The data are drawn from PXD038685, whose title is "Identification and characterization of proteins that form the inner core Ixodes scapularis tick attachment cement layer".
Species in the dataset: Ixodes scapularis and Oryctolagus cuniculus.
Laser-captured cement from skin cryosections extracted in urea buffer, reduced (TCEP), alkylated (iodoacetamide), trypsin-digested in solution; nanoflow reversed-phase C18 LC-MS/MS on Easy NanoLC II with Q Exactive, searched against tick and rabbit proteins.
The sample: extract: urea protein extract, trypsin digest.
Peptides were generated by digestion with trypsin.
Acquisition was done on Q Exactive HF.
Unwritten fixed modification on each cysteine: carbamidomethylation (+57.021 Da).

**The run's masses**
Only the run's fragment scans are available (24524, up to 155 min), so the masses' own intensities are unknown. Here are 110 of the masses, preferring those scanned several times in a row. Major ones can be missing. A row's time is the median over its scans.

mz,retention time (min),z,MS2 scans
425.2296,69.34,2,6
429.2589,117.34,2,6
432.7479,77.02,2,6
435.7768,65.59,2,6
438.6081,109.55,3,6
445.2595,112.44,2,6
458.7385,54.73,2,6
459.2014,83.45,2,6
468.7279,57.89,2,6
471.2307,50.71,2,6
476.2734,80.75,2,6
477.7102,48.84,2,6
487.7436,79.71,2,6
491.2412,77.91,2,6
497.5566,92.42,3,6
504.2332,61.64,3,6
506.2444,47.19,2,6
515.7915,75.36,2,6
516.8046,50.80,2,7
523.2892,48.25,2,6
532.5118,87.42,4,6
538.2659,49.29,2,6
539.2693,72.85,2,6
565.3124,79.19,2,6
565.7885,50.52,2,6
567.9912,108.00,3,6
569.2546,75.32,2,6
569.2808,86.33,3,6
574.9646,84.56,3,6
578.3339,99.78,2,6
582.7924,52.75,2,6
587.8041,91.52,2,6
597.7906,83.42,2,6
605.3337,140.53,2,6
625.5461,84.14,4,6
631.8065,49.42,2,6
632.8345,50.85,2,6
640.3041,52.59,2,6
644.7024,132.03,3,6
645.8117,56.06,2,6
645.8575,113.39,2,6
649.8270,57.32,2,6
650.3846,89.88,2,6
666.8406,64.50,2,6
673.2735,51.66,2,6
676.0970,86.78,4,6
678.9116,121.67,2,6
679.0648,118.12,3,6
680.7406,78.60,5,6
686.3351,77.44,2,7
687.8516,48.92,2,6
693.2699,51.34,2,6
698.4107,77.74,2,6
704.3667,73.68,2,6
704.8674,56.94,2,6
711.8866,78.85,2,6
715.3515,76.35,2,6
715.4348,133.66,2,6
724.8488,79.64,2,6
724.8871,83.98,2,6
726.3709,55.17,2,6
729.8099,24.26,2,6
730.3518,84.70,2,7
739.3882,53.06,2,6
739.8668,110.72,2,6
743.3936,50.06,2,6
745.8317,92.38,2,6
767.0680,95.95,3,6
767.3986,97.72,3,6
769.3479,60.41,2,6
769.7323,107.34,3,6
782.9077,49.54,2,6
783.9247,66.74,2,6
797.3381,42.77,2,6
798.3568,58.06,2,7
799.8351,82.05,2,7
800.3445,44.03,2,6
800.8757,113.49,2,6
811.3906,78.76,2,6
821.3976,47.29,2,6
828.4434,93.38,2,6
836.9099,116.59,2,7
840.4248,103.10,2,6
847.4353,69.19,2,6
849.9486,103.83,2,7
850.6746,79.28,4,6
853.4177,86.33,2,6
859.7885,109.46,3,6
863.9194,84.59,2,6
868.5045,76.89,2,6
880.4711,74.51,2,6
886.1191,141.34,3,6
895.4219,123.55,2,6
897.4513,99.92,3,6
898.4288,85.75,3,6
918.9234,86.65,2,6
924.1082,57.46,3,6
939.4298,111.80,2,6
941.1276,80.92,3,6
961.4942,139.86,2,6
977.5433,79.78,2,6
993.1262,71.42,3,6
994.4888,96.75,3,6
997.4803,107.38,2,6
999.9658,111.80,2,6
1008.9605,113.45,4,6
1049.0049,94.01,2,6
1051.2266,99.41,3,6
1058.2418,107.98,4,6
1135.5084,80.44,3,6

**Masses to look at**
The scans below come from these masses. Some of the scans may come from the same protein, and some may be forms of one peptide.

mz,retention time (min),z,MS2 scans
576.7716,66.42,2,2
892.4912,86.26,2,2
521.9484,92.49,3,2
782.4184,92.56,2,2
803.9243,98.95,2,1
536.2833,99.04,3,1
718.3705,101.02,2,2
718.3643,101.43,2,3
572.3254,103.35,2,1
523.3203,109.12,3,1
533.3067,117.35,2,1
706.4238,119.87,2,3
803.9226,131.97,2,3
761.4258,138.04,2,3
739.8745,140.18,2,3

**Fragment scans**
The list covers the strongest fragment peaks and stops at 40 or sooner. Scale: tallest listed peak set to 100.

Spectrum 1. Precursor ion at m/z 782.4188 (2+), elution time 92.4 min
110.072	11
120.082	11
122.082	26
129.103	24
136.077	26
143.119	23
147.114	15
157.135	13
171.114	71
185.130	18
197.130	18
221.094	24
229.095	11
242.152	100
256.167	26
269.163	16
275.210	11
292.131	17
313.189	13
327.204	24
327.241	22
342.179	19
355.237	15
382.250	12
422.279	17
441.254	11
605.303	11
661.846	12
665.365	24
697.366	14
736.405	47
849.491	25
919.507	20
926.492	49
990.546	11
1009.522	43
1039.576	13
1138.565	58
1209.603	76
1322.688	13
Shortlist:
- VAALAECIANEFKK (99%)
Peak identities: 147.114 (y1+) | 275.210 (y2+) | 422.279 (y3+) | 665.365 (y5+) | 736.405 (y6+) | 849.491 (y7+) | 1009.522 (y8+) | 1138.565 (y9+) | 1209.603 (y10+) | 605.303 (y10++) | 1322.688 (y11+) | 661.846 (y11++) | 697.366 (y12++) | 171.114 (b2+) | 242.152 (b3+) | 355.237 (b4+) | 129.103 (y1-H2O+) | 143.119 (a2+) | 327.241 (a4+) | 157.135 (AL-CO internal) | 185.130 (AL internal) | 256.167 (AAL internal) | 327.204 (AALA internal) | 120.082 (imm. F)

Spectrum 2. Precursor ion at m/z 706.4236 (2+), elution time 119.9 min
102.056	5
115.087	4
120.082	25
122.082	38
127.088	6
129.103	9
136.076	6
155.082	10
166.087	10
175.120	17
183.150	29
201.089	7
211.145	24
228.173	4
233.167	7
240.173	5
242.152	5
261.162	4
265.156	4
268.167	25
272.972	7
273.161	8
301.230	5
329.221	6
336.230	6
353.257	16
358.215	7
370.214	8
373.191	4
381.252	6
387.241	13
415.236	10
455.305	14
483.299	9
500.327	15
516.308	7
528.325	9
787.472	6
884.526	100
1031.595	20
Shortlist:
- LGPLFPSALLIDR (99%)
Peak identities: 175.120 (y1+) | 787.472 (y7+) | 884.526 (y8+) | 1031.595 (y9+) | 268.167 (b3+) | 381.252 (b4+) | 528.325 (b5+) | 240.173 (a3+) | 353.257 (a4+) | 500.327 (a5+) | 127.088 (GP-CO internal) | 155.082 (GP internal) | 183.150 (PL-CO internal) | 211.145 (PL internal) | 233.167 (LF-CO internal) | 261.162 (LF internal) | 358.215 (PLF internal) | 415.236 (GPLF internal) | 120.082 (imm. F)

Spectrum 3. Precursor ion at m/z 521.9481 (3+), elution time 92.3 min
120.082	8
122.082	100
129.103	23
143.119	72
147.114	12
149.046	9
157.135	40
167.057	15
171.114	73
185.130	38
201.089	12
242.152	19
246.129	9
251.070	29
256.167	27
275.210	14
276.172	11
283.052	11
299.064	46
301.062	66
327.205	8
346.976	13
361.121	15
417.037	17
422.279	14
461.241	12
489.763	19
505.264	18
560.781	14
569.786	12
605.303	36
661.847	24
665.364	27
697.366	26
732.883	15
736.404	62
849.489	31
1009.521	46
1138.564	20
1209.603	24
The same neutral mass as scan 1, in a different charge state and at about the same time. Recurring here: that scan's y6+, y7+, y8+, y9+, y10+, y10++, y11++ and y12++.
Shortlist:
- VAALAECIANEFKK (99%)
Peak identities: 147.114 (y1+) | 275.210 (y2+) | 422.279 (y3+) | 665.364 (y5+) | 736.404 (y6+) | 849.489 (y7+) | 1009.521 (y8+) | 505.264 (y8++) | 1138.564 (y9+) | 569.786 (y9++) | 1209.603 (y10+) | 605.303 (y10++) | 661.847 (y11++) | 697.366 (y12++) | 732.883 (y13++) | 171.114 (b2+) | 242.152 (b3+) | 129.103 (y1-H2O+) | 560.781 (y9-H2O++) | 143.119 (a2+) | 157.135 (AL-CO internal) | 185.130 (AL internal) | 201.089 (AE internal) | 256.167 (AAL internal) | 276.172 (FK internal) | 327.205 (AALA internal) | 361.121 (AEC internal) | 120.082 (imm. F)

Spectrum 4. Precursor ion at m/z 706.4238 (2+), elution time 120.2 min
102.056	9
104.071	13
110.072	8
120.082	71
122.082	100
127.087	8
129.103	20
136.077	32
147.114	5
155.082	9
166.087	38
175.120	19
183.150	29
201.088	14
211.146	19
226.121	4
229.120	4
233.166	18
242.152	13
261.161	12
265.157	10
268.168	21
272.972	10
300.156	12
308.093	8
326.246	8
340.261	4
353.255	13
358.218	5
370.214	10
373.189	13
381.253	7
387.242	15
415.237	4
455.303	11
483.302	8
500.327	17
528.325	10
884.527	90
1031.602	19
The same precursor as scan 2 and at about the same time. Shared peaks include that scan's b3+, b4+, b5+, y1+, y8+ and y9+.
Shortlist:
- LGPLFPSALLIDR (90%)
Peak identities: 175.120 (y1+) | 884.527 (y8+) | 1031.602 (y9+) | 268.168 (b3+) | 381.253 (b4+) | 528.325 (b5+) | 353.255 (a4+) | 500.327 (a5+) | 340.261 (LLI internal) | 358.218 (PLF internal) | 415.237 (GPLF internal) | 120.082 (imm. F)

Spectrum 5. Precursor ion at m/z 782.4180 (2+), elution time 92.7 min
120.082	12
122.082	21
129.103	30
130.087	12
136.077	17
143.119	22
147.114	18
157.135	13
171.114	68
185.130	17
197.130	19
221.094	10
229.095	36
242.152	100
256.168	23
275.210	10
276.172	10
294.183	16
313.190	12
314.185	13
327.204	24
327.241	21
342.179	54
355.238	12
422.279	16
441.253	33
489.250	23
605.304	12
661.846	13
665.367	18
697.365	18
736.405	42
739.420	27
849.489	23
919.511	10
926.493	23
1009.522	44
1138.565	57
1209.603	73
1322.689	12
Same neutral mass as scan 3, at another charge and at about the same time. Shared peaks include that scan's y6+, y7+, y8+, y9+, y10+, y10++, y11++ and y12++.
Shortlist:
- VAALAECIANEFKK (99%)
Peak identities: 147.114 (y1+) | 275.210 (y2+) | 422.279 (y3+) | 665.367 (y5+) | 736.405 (y6+) | 849.489 (y7+) | 1009.522 (y8+) | 1138.565 (y9+) | 1209.603 (y10+) | 605.304 (y10++) | 1322.689 (y11+) | 661.846 (y11++) | 697.365 (y12++) | 171.114 (b2+) | 242.152 (b3+) | 355.238 (b4+) | 129.103 (y1-H2O+) | 130.087 (y1-NH3+) | 143.119 (a2+) | 327.241 (a4+) | 157.135 (AL-CO internal) | 185.130 (AL internal) | 256.168 (AAL internal) | 276.172 (FK internal) | 327.204 (AALA internal) | 120.082 (imm. F)

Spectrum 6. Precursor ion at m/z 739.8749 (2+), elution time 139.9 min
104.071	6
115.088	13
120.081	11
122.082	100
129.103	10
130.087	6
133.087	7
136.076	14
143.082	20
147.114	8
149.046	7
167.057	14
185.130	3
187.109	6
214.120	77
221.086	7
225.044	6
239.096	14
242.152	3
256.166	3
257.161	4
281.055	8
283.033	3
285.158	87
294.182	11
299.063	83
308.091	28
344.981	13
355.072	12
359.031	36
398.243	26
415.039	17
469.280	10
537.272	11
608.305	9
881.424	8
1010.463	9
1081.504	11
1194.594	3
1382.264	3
Shortlist:
- [Carbamyl]-VAALAECIANEFK (90%)
Peak identities: 147.114 (y1+) | 294.182 (y2+) | 537.272 (y4+) | 608.305 (y5+) | 881.424 (y7+) | 1010.463 (y8+) | 1081.504 (y9+) | 1194.594 (y10+) | 143.082 (b1+) | 214.120 (b2+) | 285.158 (b3+) | 398.243 (b4+) | 469.280 (b5+) | 129.103 (y1-H2O+) | 130.087 (y1-NH3+) | 115.088 (a1+) | 257.161 (a3+) | 185.130 (AL internal) | 256.166 (AAL internal) | 120.081 (imm. F)

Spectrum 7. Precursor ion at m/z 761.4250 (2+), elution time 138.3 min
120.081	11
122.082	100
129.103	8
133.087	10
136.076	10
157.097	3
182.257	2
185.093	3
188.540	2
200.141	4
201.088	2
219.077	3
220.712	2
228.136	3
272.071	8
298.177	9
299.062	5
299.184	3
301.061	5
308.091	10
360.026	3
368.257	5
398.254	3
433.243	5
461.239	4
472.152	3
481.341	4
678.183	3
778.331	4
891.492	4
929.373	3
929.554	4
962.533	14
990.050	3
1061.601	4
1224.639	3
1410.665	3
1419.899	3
Shortlist:
- SPLYVAFLDDLLR (90%)
Peak identities: 962.533 (y8+) | 1061.601 (y9+) | 1224.639 (y10+) | 185.093 (b2+) | 298.177 (b3+) | 461.239 (b4+) | 891.492 (b8+) | 157.097 (a2+) | 433.243 (a4+) | 120.081 (imm. F) | 136.076 (imm. Y)

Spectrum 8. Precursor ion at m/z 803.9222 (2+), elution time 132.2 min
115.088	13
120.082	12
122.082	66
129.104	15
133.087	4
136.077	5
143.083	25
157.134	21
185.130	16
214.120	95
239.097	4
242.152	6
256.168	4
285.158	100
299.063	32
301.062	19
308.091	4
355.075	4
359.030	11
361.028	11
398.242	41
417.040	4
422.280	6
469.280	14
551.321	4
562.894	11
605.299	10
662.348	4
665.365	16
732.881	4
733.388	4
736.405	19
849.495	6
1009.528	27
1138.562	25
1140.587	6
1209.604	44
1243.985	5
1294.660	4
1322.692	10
Relative to scan 1, this peptide measures about 43.01 Da heavier. The peaks in common include that scan's y5+, y6+, y7+, y8+, y9+, y10+, y10++ and y11+. Shifted by that mass: scan 1's b2+ to 214.120, b3+ to 285.158, b4+ to 398.242.
Shortlist:
- [Carbamyl]-VAALAECIANEFKK (90%)
Peak identities: 422.280 (y3+) | 551.321 (y4+) | 665.365 (y5+) | 736.405 (y6+) | 849.495 (y7+) | 1009.528 (y8+) | 1138.562 (y9+) | 1209.604 (y10+) | 605.299 (y10++) | 1322.692 (y11+) | 732.881 (y13++) | 143.083 (b1+) | 214.120 (b2+) | 285.158 (b3+) | 398.242 (b4+) | 469.280 (b5+) | 129.104 (y1-H2O+) | 115.088 (a1+) | 157.134 (AL-CO internal) | 185.130 (AL internal) | 256.168 (AAL internal) | 120.082 (imm. F) | 733.388 (y13++ M+1)

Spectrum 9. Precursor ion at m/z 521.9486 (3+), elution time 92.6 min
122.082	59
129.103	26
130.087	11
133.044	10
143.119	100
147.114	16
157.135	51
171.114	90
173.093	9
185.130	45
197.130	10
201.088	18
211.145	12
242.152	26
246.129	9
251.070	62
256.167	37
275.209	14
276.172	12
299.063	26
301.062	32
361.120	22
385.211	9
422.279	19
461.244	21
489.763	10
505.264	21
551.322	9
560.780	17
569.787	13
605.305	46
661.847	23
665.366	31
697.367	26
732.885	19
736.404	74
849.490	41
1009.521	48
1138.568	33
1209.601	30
Same neutral mass as scan 1, in a different charge state and at about the same time. The peaks in common include scan 1's y6+, y7+, y8+, y9+, y10+, y10++, y11++ and y12++.
Shortlist:
- VAALAECIANEFKK (99%)
Peak identities: 147.114 (y1+) | 275.209 (y2+) | 422.279 (y3+) | 551.322 (y4+) | 665.366 (y5+) | 736.404 (y6+) | 849.490 (y7+) | 1009.521 (y8+) | 505.264 (y8++) | 1138.568 (y9+) | 569.787 (y9++) | 1209.601 (y10+) | 605.305 (y10++) | 661.847 (y11++) | 697.367 (y12++) | 732.885 (y13++) | 171.114 (b2+) | 242.152 (b3+) | 129.103 (y1-H2O+) | 130.087 (y1-NH3+) | 560.780 (y9-H2O++) | 143.119 (a2+) | 157.135 (AL-CO internal) | 173.093 (AE-CO internal) | 185.130 (AL internal) | 201.088 (AE internal) | 256.167 (AAL internal) | 276.172 (FK internal) | 361.120 (AEC internal) | 385.211 (ALAE internal) | 133.044 (imm. C(cam))

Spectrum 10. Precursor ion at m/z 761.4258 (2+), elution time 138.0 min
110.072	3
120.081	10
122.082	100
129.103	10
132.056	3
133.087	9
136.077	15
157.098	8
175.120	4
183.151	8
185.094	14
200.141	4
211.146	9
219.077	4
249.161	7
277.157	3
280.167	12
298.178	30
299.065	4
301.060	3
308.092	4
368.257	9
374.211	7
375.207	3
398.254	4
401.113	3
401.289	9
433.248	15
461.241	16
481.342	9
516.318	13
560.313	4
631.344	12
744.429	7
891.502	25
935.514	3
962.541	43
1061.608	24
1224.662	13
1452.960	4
The same precursor as scan 7 and at about the same time. Shared peaks include that scan's b2+, b3+, b4+, b8+, y8+, y9+ and y10+.
Shortlist:
- SPLYVAFLDDLLR (99%)
Peak identities: 175.120 (y1+) | 401.289 (y3+) | 516.318 (y4+) | 744.429 (y6+) | 962.541 (y8+) | 1061.608 (y9+) | 1224.662 (y10+) | 185.094 (b2+) | 298.178 (b3+) | 461.241 (b4+) | 560.313 (b5+) | 631.344 (b6+) | 891.502 (b8+) | 280.167 (b3-H2O+) | 157.098 (a2+) | 433.248 (a4+) | 183.151 (PL-CO internal) | 211.146 (PL internal) | 249.161 (LY-CO internal) | 277.157 (LY internal) | 374.211 (PLY internal) | 120.081 (imm. F) | 136.077 (imm. Y)

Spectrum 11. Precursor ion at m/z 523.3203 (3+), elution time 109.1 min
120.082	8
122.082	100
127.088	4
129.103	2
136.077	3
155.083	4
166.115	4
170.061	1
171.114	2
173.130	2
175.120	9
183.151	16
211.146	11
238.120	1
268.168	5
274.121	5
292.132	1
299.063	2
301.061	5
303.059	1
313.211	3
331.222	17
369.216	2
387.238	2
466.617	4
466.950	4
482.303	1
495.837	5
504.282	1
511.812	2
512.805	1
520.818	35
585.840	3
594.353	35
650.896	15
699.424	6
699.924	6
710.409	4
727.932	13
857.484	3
Shortlist:
- LGPLFPSALLIDRR (98%)
Peak identities: 175.120 (y1+) | 331.222 (y2+) | 166.115 (y2++) | 520.818 (y9++) | 594.353 (y10++) | 650.896 (y11++) | 699.424 (y12++) | 466.617 (y12+++) | 727.932 (y13++) | 171.114 (b2+) | 268.168 (b3+) | 313.211 (y2-H2O+) | 511.812 (y9-H2O++) | 585.840 (y10-NH3++) | 127.088 (GP-CO internal) | 155.083 (GP internal) | 183.151 (PL-CO internal) | 211.146 (PL internal) | 369.216 (PSAL internal) | 482.303 (PSALL internal) | 120.082 (imm. F) | 466.950 (y12+++ M+1) | 699.924 (y12++ M+1)

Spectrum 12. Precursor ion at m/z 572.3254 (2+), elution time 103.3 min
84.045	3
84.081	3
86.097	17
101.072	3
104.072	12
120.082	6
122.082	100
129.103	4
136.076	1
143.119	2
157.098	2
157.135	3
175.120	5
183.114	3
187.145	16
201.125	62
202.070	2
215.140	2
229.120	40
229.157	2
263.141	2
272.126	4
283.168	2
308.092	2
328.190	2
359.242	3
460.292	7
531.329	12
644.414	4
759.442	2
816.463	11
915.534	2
Shortlist:
- DLVGDLATAIR (99%)
Peak identities: 175.120 (y1+) | 359.242 (y3+) | 460.292 (y4+) | 531.329 (y5+) | 644.414 (y6+) | 759.442 (y7+) | 816.463 (y8+) | 915.534 (y9+) | 229.120 (b2+) | 328.190 (b3+) | 201.125 (a2+) | 129.103 (VG-CO internal) | 157.098 (VG internal) | 272.126 (VGD internal) | 86.097 (imm. L/I)

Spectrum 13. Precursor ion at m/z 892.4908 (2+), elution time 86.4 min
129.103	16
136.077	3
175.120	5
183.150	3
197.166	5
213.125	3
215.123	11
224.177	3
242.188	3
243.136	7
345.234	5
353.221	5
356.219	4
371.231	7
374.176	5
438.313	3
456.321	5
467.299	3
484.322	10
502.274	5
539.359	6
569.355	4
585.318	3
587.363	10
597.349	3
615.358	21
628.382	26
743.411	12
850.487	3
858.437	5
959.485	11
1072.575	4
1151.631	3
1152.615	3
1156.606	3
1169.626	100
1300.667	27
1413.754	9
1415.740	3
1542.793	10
Shortlist:
- QLELNERTCRLVPR (90%)
Peak identities: 175.120 (y1+) | 484.322 (y4+) | 1542.793 (y12+) | 1300.667 (b10+) | 1413.754 (b11+) | 467.299 (y4-NH3+) | 1169.626 (y9-NH3+) | 585.318 (y9-NH3++) | 243.136 (LE internal) | 356.219 (LEL internal)

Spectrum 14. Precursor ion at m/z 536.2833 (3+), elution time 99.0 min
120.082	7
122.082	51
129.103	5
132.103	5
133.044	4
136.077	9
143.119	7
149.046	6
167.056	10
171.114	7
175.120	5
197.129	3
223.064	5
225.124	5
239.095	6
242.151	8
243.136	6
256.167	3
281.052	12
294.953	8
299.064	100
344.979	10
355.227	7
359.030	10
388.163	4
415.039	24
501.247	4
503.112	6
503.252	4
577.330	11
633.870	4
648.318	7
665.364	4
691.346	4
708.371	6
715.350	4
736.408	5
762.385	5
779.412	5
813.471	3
Shortlist:
- VAALAECIANEFK[Carbamyl]K (35%)
Peak identities: 708.371 (y5+) | 779.412 (y6+) | 171.114 (b2+) | 242.151 (b3+) | 715.350 (b7+) | 129.103 (y1-H2O+) | 691.346 (y5-NH3+) | 762.385 (y6-NH3+) | 143.119 (a2+) | 120.082 (imm. F) | 133.044 (imm. C(cam))

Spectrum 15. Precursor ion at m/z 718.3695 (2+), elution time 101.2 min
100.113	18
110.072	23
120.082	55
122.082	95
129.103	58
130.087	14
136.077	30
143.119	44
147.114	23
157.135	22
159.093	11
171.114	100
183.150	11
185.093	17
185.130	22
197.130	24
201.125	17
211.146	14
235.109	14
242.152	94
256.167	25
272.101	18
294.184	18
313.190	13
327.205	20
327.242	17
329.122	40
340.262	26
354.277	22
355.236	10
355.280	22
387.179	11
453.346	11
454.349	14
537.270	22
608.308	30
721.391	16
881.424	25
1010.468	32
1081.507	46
Relative to scan 6, the neutral mass is about 43.01 Da lighter. Shared peaks include scan 6's y1+, y2+, y4+, y5+, y7+, y8+ and y9+. Moved by the same mass: that scan's b2+ to 171.114, b3+ to 242.152, b4+ to 355.236.
Shortlist:
- VAALAECIANEFK (99%)
Peak identities: 147.114 (y1+) | 294.184 (y2+) | 537.270 (y4+) | 608.308 (y5+) | 721.391 (y6+) | 881.424 (y7+) | 1010.468 (y8+) | 1081.507 (y9+) | 171.114 (b2+) | 242.152 (b3+) | 355.236 (b4+) | 129.103 (y1-H2O+) | 130.087 (y1-NH3+) | 143.119 (a2+) | 327.242 (a4+) | 157.135 (AL-CO internal) | 185.130 (AL internal) | 256.167 (AAL internal) | 327.205 (AALA internal) | 120.082 (imm. F)

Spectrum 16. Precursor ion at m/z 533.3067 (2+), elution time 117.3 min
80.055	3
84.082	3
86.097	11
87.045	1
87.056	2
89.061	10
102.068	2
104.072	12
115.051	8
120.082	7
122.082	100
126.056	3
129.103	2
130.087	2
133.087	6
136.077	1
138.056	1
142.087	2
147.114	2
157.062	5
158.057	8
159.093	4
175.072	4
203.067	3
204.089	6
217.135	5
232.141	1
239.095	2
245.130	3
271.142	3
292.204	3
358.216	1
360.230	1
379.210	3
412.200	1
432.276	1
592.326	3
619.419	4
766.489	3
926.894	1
Shortlist:
- SDPFLVFLK (99%)
Peak identities: 147.114 (y1+) | 619.419 (y5+) | 766.489 (y6+) | 432.276 (y7++) | 203.067 (b2+) | 129.103 (y1-H2O+) | 130.087 (y1-NH3+) | 175.072 (a2+) | 84.082 (imm. K-NH3) | 86.097 (imm. L/I) | 120.082 (imm. F)

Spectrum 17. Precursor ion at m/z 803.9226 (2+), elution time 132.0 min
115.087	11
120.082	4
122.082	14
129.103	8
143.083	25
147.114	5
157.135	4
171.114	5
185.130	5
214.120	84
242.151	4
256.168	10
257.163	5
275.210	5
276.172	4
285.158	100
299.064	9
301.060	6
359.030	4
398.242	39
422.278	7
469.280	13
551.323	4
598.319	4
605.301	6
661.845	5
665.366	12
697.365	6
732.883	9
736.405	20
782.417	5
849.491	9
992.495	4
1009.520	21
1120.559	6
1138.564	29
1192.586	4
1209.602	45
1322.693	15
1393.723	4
The same precursor as scan 8 and at about the same time. Recurring here: that scan's y6+, y7+, y8+, y9+, y10+, y10++, y11+ and y13++.
Shortlist:
- [Carbamyl]-VAALAECIANEFKK (90%)
Peak identities: 147.114 (y1+) | 275.210 (y2+) | 422.278 (y3+) | 551.323 (y4+) | 665.366 (y5+) | 736.405 (y6+) | 849.491 (y7+) | 1009.520 (y8+) | 1138.564 (y9+) | 1209.602 (y10+) | 605.301 (y10++) | 1322.693 (y11+) | 661.845 (y11++) | 1393.723 (y12+) | 697.365 (y12++) | 732.883 (y13++) | 143.083 (b1+) | 214.120 (b2+) | 285.158 (b3+) | 398.242 (b4+) | 469.280 (b5+) | 598.319 (b6+) | 129.103 (y1-H2O+) | 992.495 (y8-NH3+) | 1120.559 (y9-H2O+) | 115.087 (a1+) | 257.163 (a3+) | 157.135 (AL-CO internal) | 185.130 (AL internal) | 256.168 (AAL internal) | 276.172 (FK internal) | 120.082 (imm. F)

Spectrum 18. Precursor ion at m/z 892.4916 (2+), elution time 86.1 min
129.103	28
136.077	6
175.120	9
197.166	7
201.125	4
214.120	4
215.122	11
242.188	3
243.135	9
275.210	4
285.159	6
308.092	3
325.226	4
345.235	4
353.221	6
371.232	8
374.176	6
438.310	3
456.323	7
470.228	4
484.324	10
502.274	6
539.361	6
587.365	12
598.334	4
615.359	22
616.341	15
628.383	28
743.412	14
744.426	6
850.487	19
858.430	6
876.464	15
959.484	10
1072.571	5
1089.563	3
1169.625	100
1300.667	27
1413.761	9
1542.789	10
Same precursor as scan 13 and at about the same time. Shared peaks include scan 13's b10+, y1+, y4+ and y12+.
Shortlist:
- QLELNERTCRLVPR (65%)
Peak identities: 175.120 (y1+) | 484.324 (y4+) | 1413.761 (y11+) | 1542.789 (y12+) | 1300.667 (b10+) | 1169.625 (y9-NH3+)

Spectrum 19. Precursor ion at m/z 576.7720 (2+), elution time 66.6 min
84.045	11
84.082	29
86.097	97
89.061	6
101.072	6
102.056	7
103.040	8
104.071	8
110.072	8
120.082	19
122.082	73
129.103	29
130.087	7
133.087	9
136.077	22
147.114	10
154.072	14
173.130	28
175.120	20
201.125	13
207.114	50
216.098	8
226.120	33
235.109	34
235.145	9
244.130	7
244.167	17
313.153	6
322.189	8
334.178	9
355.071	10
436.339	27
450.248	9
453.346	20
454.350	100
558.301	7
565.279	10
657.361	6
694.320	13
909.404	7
Shortlist:
- [Carbamyl]-SLSQEDQFR (90%)
Peak identities: 175.120 (y1+) | 322.189 (y2+) | 450.248 (y3+) | 565.279 (y4+) | 694.320 (y5+) | 909.404 (y7+) | 244.130 (b2+) | 226.120 (b2-H2O+) | 313.153 (b3-H2O+) | 84.045 (imm. E-H2O) | 86.097 (imm. L/I) | 101.072 (imm. Q) | 102.056 (imm. E) | 120.082 (imm. F)

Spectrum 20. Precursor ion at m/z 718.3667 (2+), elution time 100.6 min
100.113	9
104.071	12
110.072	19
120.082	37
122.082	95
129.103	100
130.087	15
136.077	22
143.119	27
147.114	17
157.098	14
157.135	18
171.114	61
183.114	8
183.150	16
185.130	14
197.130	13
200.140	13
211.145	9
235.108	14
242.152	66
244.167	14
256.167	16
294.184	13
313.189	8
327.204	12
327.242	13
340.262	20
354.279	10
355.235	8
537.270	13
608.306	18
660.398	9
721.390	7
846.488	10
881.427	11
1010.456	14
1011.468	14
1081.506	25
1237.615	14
The same precursor as scan 15. Shared peaks include scan 15's y1+, y2+, y4+, y5+, y6+, y7+, y8+ and y9+.
Shortlist:
- VAALAECIANEFK (90%)
Peak identities: 147.114 (y1+) | 294.184 (y2+) | 537.270 (y4+) | 608.306 (y5+) | 721.390 (y6+) | 881.427 (y7+) | 1010.456 (y8+) | 1081.506 (y9+) | 171.114 (b2+) | 242.152 (b3+) | 355.235 (b4+) | 129.103 (y1-H2O+) | 130.087 (y1-NH3+) | 143.119 (a2+) | 327.242 (a4+) | 256.167 (AAL internal) | 327.204 (AALA internal) | 120.082 (imm. F) | 1011.468 (y8+ M+1)

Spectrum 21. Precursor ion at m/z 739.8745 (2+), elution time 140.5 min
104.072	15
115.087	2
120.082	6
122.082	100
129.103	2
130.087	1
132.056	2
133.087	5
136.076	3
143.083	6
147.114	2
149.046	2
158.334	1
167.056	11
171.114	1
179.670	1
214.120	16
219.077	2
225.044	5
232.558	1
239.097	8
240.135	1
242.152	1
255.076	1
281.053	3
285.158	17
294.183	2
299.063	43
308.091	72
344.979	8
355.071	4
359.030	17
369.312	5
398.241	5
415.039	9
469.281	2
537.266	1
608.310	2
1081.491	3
Same precursor as scan 6. Shared peaks include that scan's b3+, b4+, b5+, y1+, y2+, y4+, y5+ and y9+.
Shortlist:
- [Carbamyl]-VAALAECIANEFK (90%)
Peak identities: 147.114 (y1+) | 294.183 (y2+) | 537.266 (y4+) | 608.310 (y5+) | 1081.491 (y9+) | 143.083 (b1+) | 214.120 (b2+) | 285.158 (b3+) | 398.241 (b4+) | 469.281 (b5+) | 129.103 (y1-H2O+) | 130.087 (y1-NH3+) | 115.087 (a1+) | 120.082 (imm. F)

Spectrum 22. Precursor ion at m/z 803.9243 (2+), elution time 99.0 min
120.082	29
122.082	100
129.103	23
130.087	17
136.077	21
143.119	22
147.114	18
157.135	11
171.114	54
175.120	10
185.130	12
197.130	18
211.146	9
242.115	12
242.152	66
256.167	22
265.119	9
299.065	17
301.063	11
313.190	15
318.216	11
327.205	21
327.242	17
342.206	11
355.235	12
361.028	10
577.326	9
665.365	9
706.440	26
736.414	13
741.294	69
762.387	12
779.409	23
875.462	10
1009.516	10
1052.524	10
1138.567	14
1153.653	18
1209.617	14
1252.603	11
Compared with scan 9, the neutral mass is about 43.01 Da heavier. Recurring here: that scan's b2+, b3+ and y1+. Shifted by that mass: scan 9's y2+ to 318.216, y6+ to 779.409, y8+ to 1052.524, y10+ to 1252.603.
Shortlist:
- VAALAECIANEFK[Carbamyl]K (80%)
Peak identities: 147.114 (y1+) | 318.216 (y2+) | 779.409 (y6+) | 1052.524 (y8+) | 1252.603 (y10+) | 171.114 (b2+) | 242.152 (b3+) | 355.235 (b4+) | 129.103 (y1-H2O+) | 130.087 (y1-NH3+) | 762.387 (y6-NH3+) | 875.462 (y7-NH3+) | 143.119 (a2+) | 327.242 (a4+) | 256.167 (AAL internal) | 327.205 (AALA internal) | 120.082 (imm. F)

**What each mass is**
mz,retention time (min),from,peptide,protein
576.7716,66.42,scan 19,[Carbamyl]-SLSQEDQFR,Putative secreted protein (A0A4D5RNH9)
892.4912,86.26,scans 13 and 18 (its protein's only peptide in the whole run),QLELNERTCRLVPR,VEGFA (rests on one peptide)
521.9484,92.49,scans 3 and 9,VAALAECIANEFKK,Putative secreted protein (A0A4D5RNH9)
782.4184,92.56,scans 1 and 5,VAALAECIANEFKK,Putative secreted protein (A0A4D5RNH9)
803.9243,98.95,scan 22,VAALAECIANEFK[Carbamyl]K (uncertain),"Putative secreted protein (A0A4D5RNH9), if the peptide is right"
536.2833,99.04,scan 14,VAALAECIANEFK[Carbamyl]K (only a guess),"Putative secreted protein (A0A4D5RNH9), if the peptide is right"
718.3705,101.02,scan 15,VAALAECIANEFK,Putative secreted protein (A0A4D5RNH9)
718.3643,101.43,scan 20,VAALAECIANEFK,Putative secreted protein (A0A4D5RNH9)
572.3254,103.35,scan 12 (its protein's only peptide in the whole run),DLVGDLATAIR,Putative alpha-L-fucosidase (A0A4D5RMI3) (rests on one peptide)
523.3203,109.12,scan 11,LGPLFPSALLIDRR,Putative transcription coactivator (A0A4D5RLB0)
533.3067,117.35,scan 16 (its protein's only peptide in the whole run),SDPFLVFLK,Putative copine (A0A4D5RQS1) (rests on one peptide)
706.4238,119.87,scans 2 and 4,LGPLFPSALLIDR,Putative transcription coactivator (A0A4D5RLB0)
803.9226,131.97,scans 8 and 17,[Carbamyl]-VAALAECIANEFKK,Putative secreted protein (A0A4D5RNH9)
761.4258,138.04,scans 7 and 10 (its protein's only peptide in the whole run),SPLYVAFLDDLLR,Putative translation initiation factor eif3 p35 subunit (A0A4D5S2C2) (rests on one peptide)
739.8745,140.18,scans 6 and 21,[Carbamyl]-VAALAECIANEFK,Putative secreted protein (A0A4D5RNH9)

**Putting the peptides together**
- Scans 1, 3, 5, 6, 8, 9, 15, 17, 19, 20 and 21: 3 peptides of Putative secreted protein (A0A4D5RNH9). These scans cover residues 47-55 and 117-130 of its 138 residues. Scans 14 and 22 may belong here too.
- Scans 2, 4 and 11: 2 peptides of Putative transcription coactivator (A0A4D5RLB0). These scans cover residues 239-252 of its 317 residues.